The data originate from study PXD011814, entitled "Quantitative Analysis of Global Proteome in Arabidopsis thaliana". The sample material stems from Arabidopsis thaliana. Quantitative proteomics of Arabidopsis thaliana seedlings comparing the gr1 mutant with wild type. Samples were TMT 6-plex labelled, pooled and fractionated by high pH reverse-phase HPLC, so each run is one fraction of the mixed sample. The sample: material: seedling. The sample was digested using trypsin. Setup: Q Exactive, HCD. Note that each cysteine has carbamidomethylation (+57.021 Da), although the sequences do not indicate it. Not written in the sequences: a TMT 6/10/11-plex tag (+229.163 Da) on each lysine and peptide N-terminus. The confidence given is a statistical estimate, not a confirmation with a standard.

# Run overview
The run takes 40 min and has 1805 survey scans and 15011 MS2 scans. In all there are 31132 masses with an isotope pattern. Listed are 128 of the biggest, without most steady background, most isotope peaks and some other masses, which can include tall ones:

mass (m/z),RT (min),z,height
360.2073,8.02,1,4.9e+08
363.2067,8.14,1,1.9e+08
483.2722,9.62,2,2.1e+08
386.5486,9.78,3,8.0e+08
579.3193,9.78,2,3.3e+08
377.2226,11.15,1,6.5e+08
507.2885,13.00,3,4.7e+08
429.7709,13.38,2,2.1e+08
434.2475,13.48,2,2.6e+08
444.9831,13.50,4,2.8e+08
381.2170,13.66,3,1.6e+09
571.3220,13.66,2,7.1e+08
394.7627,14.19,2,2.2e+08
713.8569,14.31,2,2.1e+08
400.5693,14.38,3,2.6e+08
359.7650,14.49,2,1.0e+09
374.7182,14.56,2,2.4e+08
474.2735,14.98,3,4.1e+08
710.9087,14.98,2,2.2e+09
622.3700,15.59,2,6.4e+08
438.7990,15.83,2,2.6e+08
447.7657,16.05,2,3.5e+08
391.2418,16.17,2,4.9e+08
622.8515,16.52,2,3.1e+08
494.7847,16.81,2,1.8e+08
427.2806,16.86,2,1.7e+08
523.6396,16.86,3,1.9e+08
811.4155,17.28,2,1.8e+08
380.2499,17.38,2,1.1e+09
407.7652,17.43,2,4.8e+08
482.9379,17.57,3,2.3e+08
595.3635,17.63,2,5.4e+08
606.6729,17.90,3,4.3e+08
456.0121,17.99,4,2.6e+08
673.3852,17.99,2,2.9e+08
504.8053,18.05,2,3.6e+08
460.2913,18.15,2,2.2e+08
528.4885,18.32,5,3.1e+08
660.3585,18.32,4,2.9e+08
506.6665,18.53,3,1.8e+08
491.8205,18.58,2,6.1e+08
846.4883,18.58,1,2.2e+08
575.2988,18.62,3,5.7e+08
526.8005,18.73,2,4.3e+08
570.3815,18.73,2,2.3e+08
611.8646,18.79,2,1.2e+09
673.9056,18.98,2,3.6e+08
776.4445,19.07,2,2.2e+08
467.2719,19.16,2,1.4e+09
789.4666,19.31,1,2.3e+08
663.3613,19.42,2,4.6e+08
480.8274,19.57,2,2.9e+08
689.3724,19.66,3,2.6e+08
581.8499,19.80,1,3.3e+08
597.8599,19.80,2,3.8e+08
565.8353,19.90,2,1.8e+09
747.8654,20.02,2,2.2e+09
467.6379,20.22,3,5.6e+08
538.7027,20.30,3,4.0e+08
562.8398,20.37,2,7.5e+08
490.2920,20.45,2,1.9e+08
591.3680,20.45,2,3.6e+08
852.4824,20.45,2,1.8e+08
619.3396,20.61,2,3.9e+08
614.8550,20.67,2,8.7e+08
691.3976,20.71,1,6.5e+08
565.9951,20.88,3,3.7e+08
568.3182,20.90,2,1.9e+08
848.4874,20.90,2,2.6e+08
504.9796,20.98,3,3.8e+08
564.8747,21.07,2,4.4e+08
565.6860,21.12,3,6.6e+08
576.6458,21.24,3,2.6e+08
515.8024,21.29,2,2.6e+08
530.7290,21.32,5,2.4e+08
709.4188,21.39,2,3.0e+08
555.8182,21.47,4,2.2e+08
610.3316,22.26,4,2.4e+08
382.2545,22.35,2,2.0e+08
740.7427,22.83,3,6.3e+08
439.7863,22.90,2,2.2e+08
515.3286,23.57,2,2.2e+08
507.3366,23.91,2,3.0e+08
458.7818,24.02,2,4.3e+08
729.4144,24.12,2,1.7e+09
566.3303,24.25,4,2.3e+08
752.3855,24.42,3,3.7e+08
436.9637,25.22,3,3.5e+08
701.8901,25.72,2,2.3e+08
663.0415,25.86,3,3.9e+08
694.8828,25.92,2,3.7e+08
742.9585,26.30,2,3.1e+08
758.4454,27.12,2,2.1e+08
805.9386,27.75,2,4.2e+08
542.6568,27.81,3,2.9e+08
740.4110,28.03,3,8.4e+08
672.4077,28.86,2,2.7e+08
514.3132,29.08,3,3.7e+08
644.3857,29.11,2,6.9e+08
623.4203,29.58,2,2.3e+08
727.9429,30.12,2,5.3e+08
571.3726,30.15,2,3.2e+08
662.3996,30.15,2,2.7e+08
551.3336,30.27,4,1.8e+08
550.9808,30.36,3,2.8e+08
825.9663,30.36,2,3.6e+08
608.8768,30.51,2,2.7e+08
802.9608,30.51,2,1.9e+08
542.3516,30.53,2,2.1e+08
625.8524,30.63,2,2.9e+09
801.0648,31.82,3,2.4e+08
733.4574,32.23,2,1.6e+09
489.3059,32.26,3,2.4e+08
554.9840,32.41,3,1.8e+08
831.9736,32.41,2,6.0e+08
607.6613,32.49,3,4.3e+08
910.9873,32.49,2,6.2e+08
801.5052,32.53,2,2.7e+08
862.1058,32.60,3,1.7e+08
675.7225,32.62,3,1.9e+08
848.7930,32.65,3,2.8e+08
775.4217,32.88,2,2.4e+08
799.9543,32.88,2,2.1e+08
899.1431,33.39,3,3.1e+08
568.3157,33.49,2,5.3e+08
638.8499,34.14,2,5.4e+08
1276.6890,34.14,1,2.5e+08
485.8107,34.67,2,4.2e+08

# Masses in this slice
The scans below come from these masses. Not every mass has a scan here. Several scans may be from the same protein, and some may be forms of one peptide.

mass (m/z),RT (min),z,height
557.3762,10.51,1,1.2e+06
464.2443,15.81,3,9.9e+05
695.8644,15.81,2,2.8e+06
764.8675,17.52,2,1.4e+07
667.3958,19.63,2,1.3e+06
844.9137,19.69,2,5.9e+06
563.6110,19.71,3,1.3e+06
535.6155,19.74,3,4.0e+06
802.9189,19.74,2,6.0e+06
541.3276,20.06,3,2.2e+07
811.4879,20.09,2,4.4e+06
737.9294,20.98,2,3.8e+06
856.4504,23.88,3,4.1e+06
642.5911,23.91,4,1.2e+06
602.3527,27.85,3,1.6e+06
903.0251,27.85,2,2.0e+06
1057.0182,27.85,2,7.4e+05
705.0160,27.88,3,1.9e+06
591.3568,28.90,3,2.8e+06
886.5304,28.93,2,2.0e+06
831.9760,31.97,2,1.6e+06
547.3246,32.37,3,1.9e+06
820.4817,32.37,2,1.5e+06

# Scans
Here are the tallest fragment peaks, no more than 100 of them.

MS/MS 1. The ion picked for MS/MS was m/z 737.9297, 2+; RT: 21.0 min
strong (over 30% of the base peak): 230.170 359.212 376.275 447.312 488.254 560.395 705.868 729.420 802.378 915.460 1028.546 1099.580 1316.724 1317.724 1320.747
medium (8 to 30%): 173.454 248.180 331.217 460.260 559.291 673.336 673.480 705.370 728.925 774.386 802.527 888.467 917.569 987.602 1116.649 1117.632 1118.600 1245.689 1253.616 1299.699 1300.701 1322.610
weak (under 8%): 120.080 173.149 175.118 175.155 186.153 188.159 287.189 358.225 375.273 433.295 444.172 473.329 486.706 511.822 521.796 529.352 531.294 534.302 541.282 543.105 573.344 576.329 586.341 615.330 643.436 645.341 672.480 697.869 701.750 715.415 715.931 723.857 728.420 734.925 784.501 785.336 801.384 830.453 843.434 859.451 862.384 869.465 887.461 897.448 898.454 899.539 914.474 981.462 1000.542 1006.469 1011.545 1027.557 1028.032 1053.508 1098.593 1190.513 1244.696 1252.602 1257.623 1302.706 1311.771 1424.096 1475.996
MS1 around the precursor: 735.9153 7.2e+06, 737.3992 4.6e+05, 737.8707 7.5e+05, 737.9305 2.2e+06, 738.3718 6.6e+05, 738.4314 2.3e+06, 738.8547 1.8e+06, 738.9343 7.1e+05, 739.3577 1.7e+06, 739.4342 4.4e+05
Fragment annotation: y1 +K 376.275, y2 +A 447.312, y3 +I 560.395, y4 +I 673.480, y5 +E 802.527, y7 +AN 987.602, y8 +E 1116.649, b1 +E 359.212, b2 +E 488.254, b3 +A 559.291, b4 +N 673.336, b5 +E 802.378, b6 +I 915.460, b7 +I 1028.546, b8 +A 1099.580, y6-NH3 899.539, b3-H2O 541.282, b6-H2O 897.448, a1 331.217, a2 460.260, a3 531.294, a4 645.341, a5 774.386, a6 887.461, p-H2O^2 728.925, p-NH3^2 729.420, int EANE 444.172, intact tag 230.170
Proposed peptide: EEANEIIAK
Confidence: 0.99
Protein: Large ribosomal subunit protein bL12 C-terminal domain-containing protein (At3g06040, A0A384L0Y5)

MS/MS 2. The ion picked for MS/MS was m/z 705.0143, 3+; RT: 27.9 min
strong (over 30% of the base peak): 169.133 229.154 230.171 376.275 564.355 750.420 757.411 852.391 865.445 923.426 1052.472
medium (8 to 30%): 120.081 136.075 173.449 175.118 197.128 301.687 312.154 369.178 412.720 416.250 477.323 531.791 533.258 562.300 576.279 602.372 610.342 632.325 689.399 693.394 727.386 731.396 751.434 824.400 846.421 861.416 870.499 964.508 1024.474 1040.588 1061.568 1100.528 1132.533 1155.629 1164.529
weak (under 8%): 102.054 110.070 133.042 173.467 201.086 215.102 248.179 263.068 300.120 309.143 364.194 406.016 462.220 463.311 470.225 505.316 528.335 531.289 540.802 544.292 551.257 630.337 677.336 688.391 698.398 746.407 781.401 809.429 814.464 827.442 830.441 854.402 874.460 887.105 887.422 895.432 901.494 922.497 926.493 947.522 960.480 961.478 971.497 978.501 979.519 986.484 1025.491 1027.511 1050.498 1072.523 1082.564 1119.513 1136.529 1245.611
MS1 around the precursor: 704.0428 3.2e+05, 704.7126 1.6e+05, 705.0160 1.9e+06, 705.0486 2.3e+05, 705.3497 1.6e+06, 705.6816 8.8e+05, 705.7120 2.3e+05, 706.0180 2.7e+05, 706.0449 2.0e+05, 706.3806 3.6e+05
Fragment annotation: y1 +K 376.275, y2 +T 477.323, y3 +S 564.355, y4 +E 693.394, y5 +G 750.420, y6 +D 865.445, y7 +V 964.508, y8 +P 1061.568, y8^2 531.289, b1 +W 416.250, b2 +C 576.279, b4 +EF 852.391, b5 +A 923.426, b6 +E 1052.472, a4 824.400, a5 895.432, a6 1024.474, int PVD 312.154, int PVDG 369.178, imm. E 102.054, imm. F 120.081, imm. C(cam) 133.042, intact tag 230.171, y8^2 isotope 531.791
Proposed peptide: WCEFAEPVDGESTK
Confidence: 0.99
Protein: Beta-ureidopropionase (PYD3, Q8H183)

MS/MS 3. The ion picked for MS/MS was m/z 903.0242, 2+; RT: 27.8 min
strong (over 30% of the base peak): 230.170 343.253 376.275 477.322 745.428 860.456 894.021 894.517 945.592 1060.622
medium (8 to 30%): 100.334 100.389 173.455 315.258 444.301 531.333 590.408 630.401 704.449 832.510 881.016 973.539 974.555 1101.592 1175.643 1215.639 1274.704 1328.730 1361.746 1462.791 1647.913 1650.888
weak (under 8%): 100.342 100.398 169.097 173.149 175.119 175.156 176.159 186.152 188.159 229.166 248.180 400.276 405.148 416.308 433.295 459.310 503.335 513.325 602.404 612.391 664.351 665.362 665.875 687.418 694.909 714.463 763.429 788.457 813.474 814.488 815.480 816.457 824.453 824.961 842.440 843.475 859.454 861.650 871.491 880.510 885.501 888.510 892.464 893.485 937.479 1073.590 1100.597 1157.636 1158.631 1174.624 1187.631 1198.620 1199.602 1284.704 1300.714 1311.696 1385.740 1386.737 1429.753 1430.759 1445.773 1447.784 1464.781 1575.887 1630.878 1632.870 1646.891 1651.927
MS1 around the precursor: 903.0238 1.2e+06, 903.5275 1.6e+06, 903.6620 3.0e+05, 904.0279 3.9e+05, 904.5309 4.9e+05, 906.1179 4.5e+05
Fragment annotation: y1 +K 376.275, y2 +T 477.322, y3 +L 590.408, y4 +N 704.449, y5 +Q 832.510, y6 +I 945.592, y7 +D 1060.622, y8 +D 1175.643, y9 +V 1274.704, y10 +S 1361.746, y11 +T 1462.791, b1 +L 343.253, b2 +T 444.301, b3 +S 531.333, b4 +V 630.401, b5 +D 745.428, b6 +D 860.456, b7 +I 973.539, b8 +Q 1101.592, b9 +N 1215.639, b10 +L 1328.730, y2-H2O 459.310, y4-NH3 687.418, y5-NH3 815.480, y8-H2O 1157.636, y11-NH3 1445.773, b3-H2O 513.325, b4-H2O 612.391, b6-H2O 842.440, b9-NH3 1198.620, b10-NH3 1311.696, a1 315.258, a2 416.308, a3 503.335, a4 602.404, p-H2O^2 894.021, p-NH3^2 894.517, intact tag 230.170, y8-H2O isotope 1158.631
Proposed peptide: LTSVDDIQNLTK
Confidence: 0.99
Protein: Protein phosphatase 1 regulatory inhibitor subunit PPP1R7 homolog (At5g19680, Q84WJ9)

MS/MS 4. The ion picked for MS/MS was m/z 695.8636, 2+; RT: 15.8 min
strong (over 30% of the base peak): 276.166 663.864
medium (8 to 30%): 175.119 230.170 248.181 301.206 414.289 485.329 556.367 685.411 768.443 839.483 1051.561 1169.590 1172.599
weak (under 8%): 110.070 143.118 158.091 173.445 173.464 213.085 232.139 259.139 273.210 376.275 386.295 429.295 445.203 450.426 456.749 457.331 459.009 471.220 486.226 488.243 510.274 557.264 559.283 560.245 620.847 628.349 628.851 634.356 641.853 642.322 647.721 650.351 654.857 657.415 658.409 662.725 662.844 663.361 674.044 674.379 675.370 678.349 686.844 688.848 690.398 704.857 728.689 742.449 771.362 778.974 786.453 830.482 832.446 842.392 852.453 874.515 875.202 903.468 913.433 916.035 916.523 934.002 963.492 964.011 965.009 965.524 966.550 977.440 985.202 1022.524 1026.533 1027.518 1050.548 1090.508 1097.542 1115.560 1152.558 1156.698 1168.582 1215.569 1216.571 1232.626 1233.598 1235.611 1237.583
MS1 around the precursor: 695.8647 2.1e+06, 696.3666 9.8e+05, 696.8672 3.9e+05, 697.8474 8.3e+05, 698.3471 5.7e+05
Fragment annotation: y1 +R 175.119, y2 +T 276.166, y4 +PD 488.243, y5 +A 559.283, y9 977.440, y10 +L 1090.508, b1 +A 301.206, b2 +L 414.289, b3 +A 485.329, b4 +A 556.367, b5 +E 685.411, b6 +M[Oxidation] 832.446, b7 +A 903.468, b9 +PD 1115.560, y1-NH3 158.091, y2-NH3 259.139, y4-NH3 471.220, y6-CH4SO 642.322, y7-CH4SO 771.362, y9-CH4SO 913.433, b6-CH4SO 768.443, b7-CH4SO 839.483, b9-CH4SO 1051.561, b9-H2O 1097.542, a1 273.210, a2 386.295, a3 457.331, a5 657.415, p-CH4SO^2 663.864, intact tag 230.170
Proposed peptide: ALAAEM[Oxidation]APDTR
Confidence: 0.99
Protein: Short-chain dehydrogenase/reductase SDRA (SDRA, Q9S9W2)

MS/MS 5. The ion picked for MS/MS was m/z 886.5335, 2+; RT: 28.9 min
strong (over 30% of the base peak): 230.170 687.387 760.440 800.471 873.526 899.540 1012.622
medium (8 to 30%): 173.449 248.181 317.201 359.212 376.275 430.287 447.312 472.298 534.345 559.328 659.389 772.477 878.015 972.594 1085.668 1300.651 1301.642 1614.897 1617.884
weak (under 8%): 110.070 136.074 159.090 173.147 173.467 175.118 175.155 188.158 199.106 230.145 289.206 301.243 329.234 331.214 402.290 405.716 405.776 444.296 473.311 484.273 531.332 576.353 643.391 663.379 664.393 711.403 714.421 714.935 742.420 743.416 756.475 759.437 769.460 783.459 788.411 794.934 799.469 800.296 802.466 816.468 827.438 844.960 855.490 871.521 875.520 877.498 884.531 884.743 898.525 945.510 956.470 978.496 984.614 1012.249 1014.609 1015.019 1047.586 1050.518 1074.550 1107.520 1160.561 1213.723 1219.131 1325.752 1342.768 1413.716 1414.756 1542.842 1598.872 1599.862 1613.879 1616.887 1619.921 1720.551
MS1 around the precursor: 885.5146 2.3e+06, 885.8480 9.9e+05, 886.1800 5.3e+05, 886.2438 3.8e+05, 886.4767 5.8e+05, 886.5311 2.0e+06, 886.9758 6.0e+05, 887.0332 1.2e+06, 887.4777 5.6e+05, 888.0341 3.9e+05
Fragment annotation: y1 +K 376.275, y2 +A 447.312, y3 +S 534.345, y5 +PE 760.440, y6 +L 873.526, y7 +V 972.594, y8 +I 1085.668, y9 +Q 1213.723, y10 +E 1342.768, b1 +S 317.201, b2 +L 430.287, b3 +E 559.328, b4 +Q 687.387, b5 +I 800.471, b6 +V 899.540, b7 +L 1012.622, b10 +PES 1325.752, y5-NH3 743.416, a1 289.206, a2 402.290, a3 531.332, a4 659.389, a5 772.477, p-NH3^2 878.015, int LEQI 484.273, intact tag 230.170
Proposed peptide: SLEQIVLPESAK
Confidence: 0.99
Protein: Beta-ureidopropionase (PYD3, Q8H183)

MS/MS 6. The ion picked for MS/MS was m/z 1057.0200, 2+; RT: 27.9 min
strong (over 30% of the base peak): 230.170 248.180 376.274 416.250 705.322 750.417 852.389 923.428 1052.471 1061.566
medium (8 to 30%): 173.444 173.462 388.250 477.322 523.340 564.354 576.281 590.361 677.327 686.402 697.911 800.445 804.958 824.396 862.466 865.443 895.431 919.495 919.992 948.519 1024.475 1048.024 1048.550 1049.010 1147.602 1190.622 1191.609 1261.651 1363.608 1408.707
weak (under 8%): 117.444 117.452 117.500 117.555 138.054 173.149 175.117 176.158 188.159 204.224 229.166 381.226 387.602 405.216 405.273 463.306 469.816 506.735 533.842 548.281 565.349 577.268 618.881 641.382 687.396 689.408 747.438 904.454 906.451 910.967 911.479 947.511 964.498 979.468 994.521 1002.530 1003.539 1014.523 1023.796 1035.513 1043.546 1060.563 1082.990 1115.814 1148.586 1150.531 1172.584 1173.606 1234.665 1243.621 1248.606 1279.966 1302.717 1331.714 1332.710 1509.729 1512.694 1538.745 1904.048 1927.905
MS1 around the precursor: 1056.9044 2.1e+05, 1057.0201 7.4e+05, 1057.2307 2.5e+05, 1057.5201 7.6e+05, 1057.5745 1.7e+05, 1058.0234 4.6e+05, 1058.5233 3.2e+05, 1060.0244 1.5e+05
The same neutral mass as scan 2, in a different charge state and at about the same time. Recurring here: scan 2's b5, b6, y1, y2, y3, y5, y6 and y8.
Fragment annotation: y1 +K 376.274, y2 +T 477.322, y3 +S 564.354, y5 +GE 750.417, y6 +D 865.443, y8 +PV 1061.566, y9 +E 1190.622, y10 +A 1261.651, y11 +F 1408.707, b1 +W 416.250, b2 +C 576.281, b3 +E 705.322, b4 +F 852.389, b5 +A 923.428, b6 +E 1052.471, b9 +PVD 1363.608, y8-H2O 1043.546, y9-H2O 1172.584, y10-H2O 1243.621, a1 388.250, a2 548.281, a3 677.327, a4 824.396, a5 895.431, a6 1024.475, p-H2O^2 1048.024, intact tag 230.170
Proposed peptide: WCEFAEPVDGESTK
Confidence: 0.99
Protein: Beta-ureidopropionase (PYD3, Q8H183)

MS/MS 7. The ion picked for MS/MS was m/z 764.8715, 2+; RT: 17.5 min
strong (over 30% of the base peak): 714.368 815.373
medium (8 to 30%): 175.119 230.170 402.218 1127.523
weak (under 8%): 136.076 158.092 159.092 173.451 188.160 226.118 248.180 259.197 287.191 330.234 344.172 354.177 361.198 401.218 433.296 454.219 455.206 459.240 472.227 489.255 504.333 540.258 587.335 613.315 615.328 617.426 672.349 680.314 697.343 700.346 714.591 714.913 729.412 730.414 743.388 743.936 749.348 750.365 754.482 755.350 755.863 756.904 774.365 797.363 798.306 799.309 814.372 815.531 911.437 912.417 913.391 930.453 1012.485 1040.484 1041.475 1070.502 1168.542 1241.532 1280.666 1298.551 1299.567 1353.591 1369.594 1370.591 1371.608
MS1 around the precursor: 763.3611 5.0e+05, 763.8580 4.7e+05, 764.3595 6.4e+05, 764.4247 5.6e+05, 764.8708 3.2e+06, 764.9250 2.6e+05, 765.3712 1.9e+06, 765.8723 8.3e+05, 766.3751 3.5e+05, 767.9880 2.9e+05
Fragment annotation: y1 +R 175.119, y2 +W 361.198, y3 +Q 489.255, y5 +PQ 714.368, y9 1070.502, y10 +G 1127.523, b1 +G 287.191, b2 +D 402.218, b3 +G 459.240, b5 +PG 613.315, b6 +S 700.346, b7 +D 815.373, b9 +PQ 1040.484, b10 +Q 1168.542, y1-NH3 158.092, y2-NH3 344.172, y3-NH3 472.227, y5-NH3 697.343, b7-H2O 797.363, a1 259.197, a6 672.349, a9 1012.485, p-H2O^2 755.863, int PQ 226.118, int PQQ 354.177, int PQQW 540.258, imm. W 159.092, intact tag 230.170
Proposed peptide: GDGPGSDPQQWR
Confidence: 0.99
Protein: NAD(P)-binding Rossmann-fold superfamily protein (ROQH, F4JSP1)

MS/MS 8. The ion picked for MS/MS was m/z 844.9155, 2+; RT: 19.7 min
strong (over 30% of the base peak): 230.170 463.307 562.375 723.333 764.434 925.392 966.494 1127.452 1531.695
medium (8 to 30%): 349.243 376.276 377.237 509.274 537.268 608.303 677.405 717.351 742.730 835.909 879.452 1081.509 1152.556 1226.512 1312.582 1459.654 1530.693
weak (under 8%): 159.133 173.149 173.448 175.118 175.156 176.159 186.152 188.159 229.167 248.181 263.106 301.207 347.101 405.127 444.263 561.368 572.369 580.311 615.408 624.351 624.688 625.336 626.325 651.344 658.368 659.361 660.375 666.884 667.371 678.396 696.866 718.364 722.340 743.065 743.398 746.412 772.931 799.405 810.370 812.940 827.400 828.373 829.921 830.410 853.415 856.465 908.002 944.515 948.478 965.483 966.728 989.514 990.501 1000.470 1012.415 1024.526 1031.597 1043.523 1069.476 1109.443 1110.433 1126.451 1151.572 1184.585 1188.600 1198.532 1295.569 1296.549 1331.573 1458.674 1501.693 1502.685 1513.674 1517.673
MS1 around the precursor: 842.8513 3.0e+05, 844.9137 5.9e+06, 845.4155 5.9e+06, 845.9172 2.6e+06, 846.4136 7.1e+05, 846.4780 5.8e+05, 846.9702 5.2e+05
Fragment annotation: y1 +K 376.276, y2 +S 463.307, y3 +V 562.375, y4 +D 677.405, y5 +S 764.434, y6 +D 879.452, y7 +S 966.494, y8 +D 1081.509, y9 +A 1152.556, y10 +C 1312.582, b1 +F 377.237, b2 +C 537.268, b3 +A 608.303, b4 +D 723.333, b5 +S 810.370, b6 +D 925.392, b7 +S 1012.415, b8 +D 1127.452, b9 +V 1226.512, y4-NH3 660.375, y7-H2O 948.478, y10-NH3 1295.569, b8-H2O 1109.443, a1 349.243, a2 509.274, a3 580.311, p-H2O^2 835.909, int CAD 347.101, int DSDS 405.127, intact tag 230.170
Proposed peptide: FCADSDSDVSK
Confidence: 0.99
Protein: Quinolinate synthase, chloroplastic (QS, Q9FGS4)

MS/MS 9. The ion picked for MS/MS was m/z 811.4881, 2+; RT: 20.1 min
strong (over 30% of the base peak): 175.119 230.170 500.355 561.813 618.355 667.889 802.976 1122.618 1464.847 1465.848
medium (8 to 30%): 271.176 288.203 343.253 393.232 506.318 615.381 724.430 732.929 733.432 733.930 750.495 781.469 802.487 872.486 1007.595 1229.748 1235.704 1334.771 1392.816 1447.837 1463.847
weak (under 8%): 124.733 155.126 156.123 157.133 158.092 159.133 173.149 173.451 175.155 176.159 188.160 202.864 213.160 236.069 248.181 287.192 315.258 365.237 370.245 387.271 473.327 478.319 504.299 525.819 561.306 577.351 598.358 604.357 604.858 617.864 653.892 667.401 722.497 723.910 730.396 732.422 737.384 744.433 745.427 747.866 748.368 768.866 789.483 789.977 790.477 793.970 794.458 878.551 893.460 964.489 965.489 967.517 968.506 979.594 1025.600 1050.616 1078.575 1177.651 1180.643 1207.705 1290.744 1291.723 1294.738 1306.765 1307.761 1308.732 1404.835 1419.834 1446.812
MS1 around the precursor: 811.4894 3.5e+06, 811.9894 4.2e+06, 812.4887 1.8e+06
Fragment annotation: y1 +R 175.119, y2 +L 288.203, y3 +V 387.271, y4 +I 500.355, y5 +D 615.381, y6 +E 744.433, y7 +Q 872.486, y8 +K 1229.748, b1 +Y 393.232, b2 +K 750.495, b3 +Q 878.551, b4 +E 1007.595, b4^2 504.299, b5 +D 1122.618, b5^2 561.813, b6 +I 1235.704, b6^2 618.355, b7 +V 1334.771, b7^2 667.889, b8^2 +L 724.430, y1-NH3 158.092, y2-NH3 271.176, y3-NH3 370.245, y5-NH3 598.358, a1 365.237, a2 722.497, a4 979.594, a6 1207.705, p-H2O^2 802.487, p-NH3^2 802.976, int IV 213.160, int KQED 730.396, intact tag 230.170
Proposed peptide: YKQEDIVLR
Confidence: 0.99
Protein: Biotin carboxylase, chloroplastic (CAC2, O04983)

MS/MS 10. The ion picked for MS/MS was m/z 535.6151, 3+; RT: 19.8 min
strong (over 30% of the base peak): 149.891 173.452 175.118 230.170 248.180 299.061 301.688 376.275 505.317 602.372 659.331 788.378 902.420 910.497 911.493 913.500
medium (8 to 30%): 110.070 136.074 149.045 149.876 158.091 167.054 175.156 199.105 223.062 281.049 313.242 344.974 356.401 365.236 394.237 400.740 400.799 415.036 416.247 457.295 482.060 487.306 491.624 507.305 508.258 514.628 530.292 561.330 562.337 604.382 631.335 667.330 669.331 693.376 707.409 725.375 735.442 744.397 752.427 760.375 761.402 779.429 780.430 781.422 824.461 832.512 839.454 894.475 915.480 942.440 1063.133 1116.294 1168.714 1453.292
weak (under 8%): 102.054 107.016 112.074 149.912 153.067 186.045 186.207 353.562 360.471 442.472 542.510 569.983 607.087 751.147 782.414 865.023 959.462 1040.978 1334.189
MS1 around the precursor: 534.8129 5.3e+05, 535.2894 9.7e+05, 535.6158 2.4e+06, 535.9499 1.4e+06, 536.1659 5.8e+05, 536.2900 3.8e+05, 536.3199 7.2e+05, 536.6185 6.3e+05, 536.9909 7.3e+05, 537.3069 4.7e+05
Fragment annotation: y1 +K 376.275, y2 +E 505.317, y3 +P 602.372, y3^2 301.688, b1 +W 416.247, b2 +N 530.292, b3 +E 659.331, b4 +E 788.378, b5 +N 902.420, y2-H2O 487.306, a3 631.335, imm. E 102.054, intact tag 230.170
Proposed peptide: WNEENTPEK
Confidence: 0.99
Protein: NAD(P)-binding Rossmann-fold superfamily protein (ROQH, F4JSP1)

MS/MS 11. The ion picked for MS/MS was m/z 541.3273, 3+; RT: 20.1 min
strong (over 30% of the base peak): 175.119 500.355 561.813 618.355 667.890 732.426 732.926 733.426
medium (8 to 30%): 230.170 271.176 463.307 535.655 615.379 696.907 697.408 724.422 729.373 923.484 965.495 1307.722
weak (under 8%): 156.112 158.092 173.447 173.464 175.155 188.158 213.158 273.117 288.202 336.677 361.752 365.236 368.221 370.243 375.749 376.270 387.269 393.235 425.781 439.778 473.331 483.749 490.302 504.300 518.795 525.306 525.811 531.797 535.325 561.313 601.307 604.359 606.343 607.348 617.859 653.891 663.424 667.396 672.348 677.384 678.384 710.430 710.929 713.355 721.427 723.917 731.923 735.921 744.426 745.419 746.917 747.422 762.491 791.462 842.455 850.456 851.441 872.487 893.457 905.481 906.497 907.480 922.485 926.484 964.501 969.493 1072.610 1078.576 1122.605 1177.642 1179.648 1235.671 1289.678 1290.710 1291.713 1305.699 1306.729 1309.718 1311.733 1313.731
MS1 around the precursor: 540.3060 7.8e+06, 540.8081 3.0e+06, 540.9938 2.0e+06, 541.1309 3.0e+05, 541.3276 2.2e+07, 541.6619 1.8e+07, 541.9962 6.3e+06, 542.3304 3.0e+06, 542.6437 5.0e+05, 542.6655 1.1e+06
Same neutral mass as scan 9, in a different charge state and at about the same time. Recurring here: scan 9's b8^2, y1, y2, y3, y4, y5, y6 and y7.
Fragment annotation: y1 +R 175.119, y2 +L 288.202, y3 +V 387.269, y4 +I 500.355, y5 +D 615.379, y6 +E 744.426, y7 +Q 872.487, b1 +Y 393.235, b2^2 +K 375.749, b3^2 +Q 439.778, b4^2 +E 504.300, b5^2 +D 561.813, b6^2 +I 618.355, b7^2 +V 667.890, b8^2 +L 724.422, y1-NH3 158.092, y2-NH3 271.176, y3-NH3 370.243, a1 365.236, p-H2O^3 535.325, p-NH3^3 535.655, int IV 213.158, intact tag 230.170
Proposed peptide: YKQEDIVLR
Confidence: 0.99
Protein: Biotin carboxylase, chloroplastic (CAC2, O04983)

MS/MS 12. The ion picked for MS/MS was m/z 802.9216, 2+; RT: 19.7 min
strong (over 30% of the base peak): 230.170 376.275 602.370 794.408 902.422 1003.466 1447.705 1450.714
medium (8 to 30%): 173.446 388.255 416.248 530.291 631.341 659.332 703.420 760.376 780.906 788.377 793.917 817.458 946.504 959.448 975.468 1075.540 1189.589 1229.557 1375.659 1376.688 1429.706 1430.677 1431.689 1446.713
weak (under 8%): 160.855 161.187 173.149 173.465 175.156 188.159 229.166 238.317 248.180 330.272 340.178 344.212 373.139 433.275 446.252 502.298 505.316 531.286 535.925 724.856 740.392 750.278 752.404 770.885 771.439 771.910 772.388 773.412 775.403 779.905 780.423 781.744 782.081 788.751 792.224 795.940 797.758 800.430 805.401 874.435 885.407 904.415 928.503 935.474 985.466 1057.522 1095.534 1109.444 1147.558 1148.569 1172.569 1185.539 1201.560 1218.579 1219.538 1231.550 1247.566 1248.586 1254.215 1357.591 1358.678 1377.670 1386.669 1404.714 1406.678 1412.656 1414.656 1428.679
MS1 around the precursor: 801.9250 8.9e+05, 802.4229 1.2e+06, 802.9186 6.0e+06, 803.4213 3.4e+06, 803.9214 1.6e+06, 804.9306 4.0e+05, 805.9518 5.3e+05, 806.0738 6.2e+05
The same neutral mass as scan 10, in a different charge state and at about the same time. Recurring here: that scan's b1, b2, b3, b4, b5, y1, y2 and y3.
Fragment annotation: y1 +K 376.275, y2 +E 505.316, y3 +P 602.370, y4 +T 703.420, y5 +N 817.458, y6 +E 946.504, y7 +E 1075.540, y8 +N 1189.589, b1 +W 416.248, b2 +N 530.291, b3 +E 659.332, b4 +E 788.377, b5 +N 902.422, b6 +T 1003.466, b8 +PE 1229.557, y5-NH3 800.430, y6-H2O 928.503, y7-H2O 1057.522, y8-NH3 1172.569, b6-H2O 985.466, a1 388.255, a2 502.298, a3 631.341, a4 760.376, a6 975.468, a8 1201.560, p-H2O^2 793.917, p-NH3^2 794.408, intact tag 230.170
Proposed peptide: WNEENTPEK
Confidence: 0.99
Protein: NAD(P)-binding Rossmann-fold superfamily protein (ROQH, F4JSP1)

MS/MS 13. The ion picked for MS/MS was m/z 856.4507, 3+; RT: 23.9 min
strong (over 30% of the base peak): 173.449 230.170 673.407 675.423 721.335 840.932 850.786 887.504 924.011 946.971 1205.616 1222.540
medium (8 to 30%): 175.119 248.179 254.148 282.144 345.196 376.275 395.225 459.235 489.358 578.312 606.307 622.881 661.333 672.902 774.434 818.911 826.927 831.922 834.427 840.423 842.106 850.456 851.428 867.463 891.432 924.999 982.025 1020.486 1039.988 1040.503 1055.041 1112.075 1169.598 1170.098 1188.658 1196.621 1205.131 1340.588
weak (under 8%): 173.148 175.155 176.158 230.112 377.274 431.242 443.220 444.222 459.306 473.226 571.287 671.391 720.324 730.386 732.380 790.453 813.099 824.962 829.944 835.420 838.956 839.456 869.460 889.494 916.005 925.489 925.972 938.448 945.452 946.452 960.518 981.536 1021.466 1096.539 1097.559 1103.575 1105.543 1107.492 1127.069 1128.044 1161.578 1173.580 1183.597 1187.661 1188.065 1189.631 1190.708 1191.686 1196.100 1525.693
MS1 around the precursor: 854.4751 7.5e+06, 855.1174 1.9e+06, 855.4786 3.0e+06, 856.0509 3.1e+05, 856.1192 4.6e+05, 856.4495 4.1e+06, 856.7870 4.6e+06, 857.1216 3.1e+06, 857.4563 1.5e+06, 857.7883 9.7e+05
Fragment annotation: y1 +K 376.275, y2 +L 489.358, y4 +GE 675.423, y5 +D 790.453, y6 +P 887.504, y7^2 +K 622.881, y8^2 +T 673.407, y10^2 +SD 774.434, y11^2 +E 838.956, y12^2 +G 867.463, y13^2 +L 924.011, y14^2 +D 981.536, y15^2 +F 1055.041, y16^2 +N 1112.075, b1 +D 345.196, b2 +N 459.235, b3 +F 606.307, b4 +D 721.335, b5 +L 834.427, b6 +G 891.432, b7 +E 1020.486, b9 +SD 1222.540, b11^2 +TK 840.932, b13^2 +PD 946.971, b15^2 +GE 1039.988, b16^2 +L 1096.539, y11-H2O^2 829.944, y16-NH3^2 1103.575, b11-H2O^2 831.922, b13-NH3^2 938.448, a2 431.242, a3 578.312, p-H2O^3 850.456, p-NH3^3 850.786, int DTKP 671.391, intact tag 230.170, y11^2 isotope 839.456
Proposed peptide: DNFDLGESDTKPDGELK
Confidence: 0.99
Protein: DUF4057 domain-containing protein (AN1_LOCUS3563, A0A654EFG8)

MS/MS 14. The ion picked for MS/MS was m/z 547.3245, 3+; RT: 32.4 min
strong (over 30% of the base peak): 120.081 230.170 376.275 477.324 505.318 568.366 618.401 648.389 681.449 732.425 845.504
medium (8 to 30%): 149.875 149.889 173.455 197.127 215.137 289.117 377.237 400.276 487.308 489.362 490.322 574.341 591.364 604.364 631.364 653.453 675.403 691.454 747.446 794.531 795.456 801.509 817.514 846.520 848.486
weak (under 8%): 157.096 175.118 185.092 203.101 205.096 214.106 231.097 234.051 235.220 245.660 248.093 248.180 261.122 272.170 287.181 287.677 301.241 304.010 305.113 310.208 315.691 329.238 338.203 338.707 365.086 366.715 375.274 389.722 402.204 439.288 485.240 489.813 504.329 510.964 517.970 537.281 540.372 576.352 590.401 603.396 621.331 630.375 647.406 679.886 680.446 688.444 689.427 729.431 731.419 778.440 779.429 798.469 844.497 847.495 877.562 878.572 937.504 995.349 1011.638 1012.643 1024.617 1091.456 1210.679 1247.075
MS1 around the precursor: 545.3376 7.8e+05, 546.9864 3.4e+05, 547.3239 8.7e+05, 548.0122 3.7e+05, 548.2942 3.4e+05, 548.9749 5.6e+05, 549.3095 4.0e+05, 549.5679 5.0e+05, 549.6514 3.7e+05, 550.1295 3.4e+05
Fragment annotation: y1 +K 376.275, y2 +T 477.324, y3 +N 591.364, y4 +G 648.389, y5 +F 795.456, b1 +F 377.237, b2 +L 490.322, b3 +N 604.364, b4 +A 675.403, b5 +G 732.425, b6 +I 845.504, y3-NH3 574.341, y3-H2O^2 287.181, y3-NH3^2 287.677, y4-H2O 630.375, y4-NH3 631.364, y4-H2O^2 315.691, y5-NH3^2 389.722, a4 647.406, a6 817.514, imm. F 120.081, intact tag 230.170
Proposed peptide: FLNAGIFGNTK
Confidence: 0.99
Protein: Phenylalanine ammonia-lyase 2 (PAL2, P45724)

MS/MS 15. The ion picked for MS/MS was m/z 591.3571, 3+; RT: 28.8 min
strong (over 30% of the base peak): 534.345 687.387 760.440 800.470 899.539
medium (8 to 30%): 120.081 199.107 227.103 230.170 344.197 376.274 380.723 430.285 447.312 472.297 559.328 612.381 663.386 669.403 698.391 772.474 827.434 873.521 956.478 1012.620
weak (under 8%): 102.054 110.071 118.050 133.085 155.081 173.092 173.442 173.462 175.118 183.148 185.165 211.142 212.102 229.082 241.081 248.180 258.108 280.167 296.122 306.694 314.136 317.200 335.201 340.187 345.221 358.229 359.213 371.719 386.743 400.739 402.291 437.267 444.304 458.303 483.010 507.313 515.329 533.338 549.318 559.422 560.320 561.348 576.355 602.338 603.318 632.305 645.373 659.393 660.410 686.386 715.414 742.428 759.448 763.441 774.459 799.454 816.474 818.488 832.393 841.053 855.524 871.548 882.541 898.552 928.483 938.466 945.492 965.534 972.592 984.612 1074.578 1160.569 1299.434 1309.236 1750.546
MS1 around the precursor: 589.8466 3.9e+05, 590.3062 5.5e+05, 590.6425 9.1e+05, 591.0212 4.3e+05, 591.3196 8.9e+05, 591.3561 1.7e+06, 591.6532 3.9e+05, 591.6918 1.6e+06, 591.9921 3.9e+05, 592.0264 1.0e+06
Same neutral mass as scan 5, at another charge and at about the same time. The peaks in common include scan 5's b6, b7, y1, y2, y3, y5, y6 and y7.
Fragment annotation: y1 +K 376.274, y2 +A 447.312, y3 +S 534.345, y4 +E 663.386, y5 +P 760.440, y5^2 380.723, y6 +L 873.521, y6^2 437.267, y7 +V 972.592, b1 +S 317.200, b2 +L 430.285, b3 +E 559.328, b4 +Q 687.387, b5 +I 800.470, b6 +V 899.539, b7 +L 1012.620, y4-H2O 645.373, y5-H2O 742.428, y5-H2O^2 371.719, a2 402.291, a4 659.393, a5 772.474, a6 871.548, int LP-CO 183.148, int PE-CO 199.107, int LP 211.142, int PE 227.103, int EQ 258.108, int PES-H2O 296.122, int PES 314.136, int LPE 340.187, imm. E 102.054, intact tag 230.170
Proposed peptide: SLEQIVLPESAK
Confidence: 0.99
Protein: Beta-ureidopropionase (PYD3, Q8H183)

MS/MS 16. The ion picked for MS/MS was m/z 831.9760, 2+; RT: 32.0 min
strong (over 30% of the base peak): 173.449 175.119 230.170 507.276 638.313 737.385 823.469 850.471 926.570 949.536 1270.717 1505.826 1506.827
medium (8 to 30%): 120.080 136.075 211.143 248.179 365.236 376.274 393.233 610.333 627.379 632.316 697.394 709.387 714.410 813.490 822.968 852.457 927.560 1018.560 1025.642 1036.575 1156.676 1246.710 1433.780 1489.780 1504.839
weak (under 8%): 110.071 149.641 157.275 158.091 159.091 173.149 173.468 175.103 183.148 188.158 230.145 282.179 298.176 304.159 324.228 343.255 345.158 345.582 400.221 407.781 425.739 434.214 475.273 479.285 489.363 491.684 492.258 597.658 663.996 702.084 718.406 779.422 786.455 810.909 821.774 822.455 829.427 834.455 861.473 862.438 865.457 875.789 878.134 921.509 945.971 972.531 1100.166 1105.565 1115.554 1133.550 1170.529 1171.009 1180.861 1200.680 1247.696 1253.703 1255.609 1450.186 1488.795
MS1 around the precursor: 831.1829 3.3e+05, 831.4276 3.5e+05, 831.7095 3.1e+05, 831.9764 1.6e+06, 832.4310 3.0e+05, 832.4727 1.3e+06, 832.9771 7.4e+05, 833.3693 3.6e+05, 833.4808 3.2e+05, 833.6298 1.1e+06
Fragment annotation: y1 +R 175.119, y2 +E 304.159, y5 +PIL 627.379, y6 +S 714.410, y7 +V 813.490, y8 +I 926.570, y9 +V 1025.642, y10 +M 1156.676, y11 +N 1270.717, b1 +Y 393.233, b2 +N 507.276, b3 +M 638.313, b4 +V 737.385, b5 +I 850.471, b6 +V 949.536, b7 +S 1036.575, b9 +PI 1246.710, y1-NH3 158.091, y3-NH3 400.221, y6-NH3 697.394, y11-NH3 1253.703, b7-H2O 1018.560, a1 365.236, a2 479.285, a3 610.333, a4 709.387, p-H2O^2 822.968, p-NH3^2 823.469, int PI-CO 183.148, int PI 211.143, int SPI 298.176, int PIL 324.228, int NMV 345.158, imm. Y 136.075, intact tag 230.170
Proposed peptide: YNMVIVSPILER
Confidence: 0.99
Protein: Beta-ureidopropionase (PYD3, Q8H183)

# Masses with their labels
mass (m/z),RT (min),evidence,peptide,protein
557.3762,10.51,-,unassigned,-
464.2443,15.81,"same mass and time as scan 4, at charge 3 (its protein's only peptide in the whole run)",ALAAEM[Oxidation]APDTR,SDRA (rests on one peptide)
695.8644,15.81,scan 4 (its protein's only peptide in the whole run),ALAAEM[Oxidation]APDTR,SDRA (rests on one peptide)
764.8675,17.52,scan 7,GDGPGSDPQQWR,ROQH
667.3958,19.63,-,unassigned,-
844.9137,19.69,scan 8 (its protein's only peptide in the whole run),FCADSDSDVSK,QS (rests on one peptide)
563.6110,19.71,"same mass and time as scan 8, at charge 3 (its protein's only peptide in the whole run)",FCADSDSDVSK,QS (rests on one peptide)
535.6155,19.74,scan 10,WNEENTPEK,ROQH
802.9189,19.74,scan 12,WNEENTPEK,ROQH
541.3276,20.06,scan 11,YKQEDIVLR,CAC2
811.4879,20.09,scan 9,YKQEDIVLR,CAC2
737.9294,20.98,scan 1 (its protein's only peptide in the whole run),EEANEIIAK,Large ribosomal subunit protein bL12 C-terminal domain-containing protein (A0A384L0Y5) (rests on one peptide)
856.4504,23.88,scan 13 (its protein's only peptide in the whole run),DNFDLGESDTKPDGELK,DUF4057 domain-containing protein (A0A654EFG8) (rests on one peptide)
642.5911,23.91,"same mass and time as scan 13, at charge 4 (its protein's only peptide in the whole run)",DNFDLGESDTKPDGELK,DUF4057 domain-containing protein (A0A654EFG8) (rests on one peptide)
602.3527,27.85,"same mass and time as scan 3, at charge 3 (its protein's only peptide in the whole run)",LTSVDDIQNLTK,At5g19680 (rests on one peptide)
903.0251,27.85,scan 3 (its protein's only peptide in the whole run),LTSVDDIQNLTK,At5g19680 (rests on one peptide)
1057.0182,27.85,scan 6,WCEFAEPVDGESTK,PYD3
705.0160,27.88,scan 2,WCEFAEPVDGESTK,PYD3
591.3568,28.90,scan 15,SLEQIVLPESAK,PYD3
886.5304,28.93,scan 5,SLEQIVLPESAK,PYD3
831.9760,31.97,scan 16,YNMVIVSPILER,PYD3
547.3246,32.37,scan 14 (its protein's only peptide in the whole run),FLNAGIFGNTK,PAL2 (rests on one peptide)
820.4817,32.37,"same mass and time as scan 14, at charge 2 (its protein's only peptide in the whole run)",FLNAGIFGNTK,PAL2 (rests on one peptide)

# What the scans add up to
- Scans 2, 5, 6, 15 and 16: 3 peptides of Beta-ureidopropionase (PYD3, Q8H183). These scans cover residues 51-62, 152-165 and 174-185 of its 408 residues.
- Scans 7, 10 and 12: 2 peptides of NAD(P)-binding Rossmann-fold superfamily protein (ROQH, F4JSP1). These scans cover residues 160-168 and 318-329 of its 338 residues.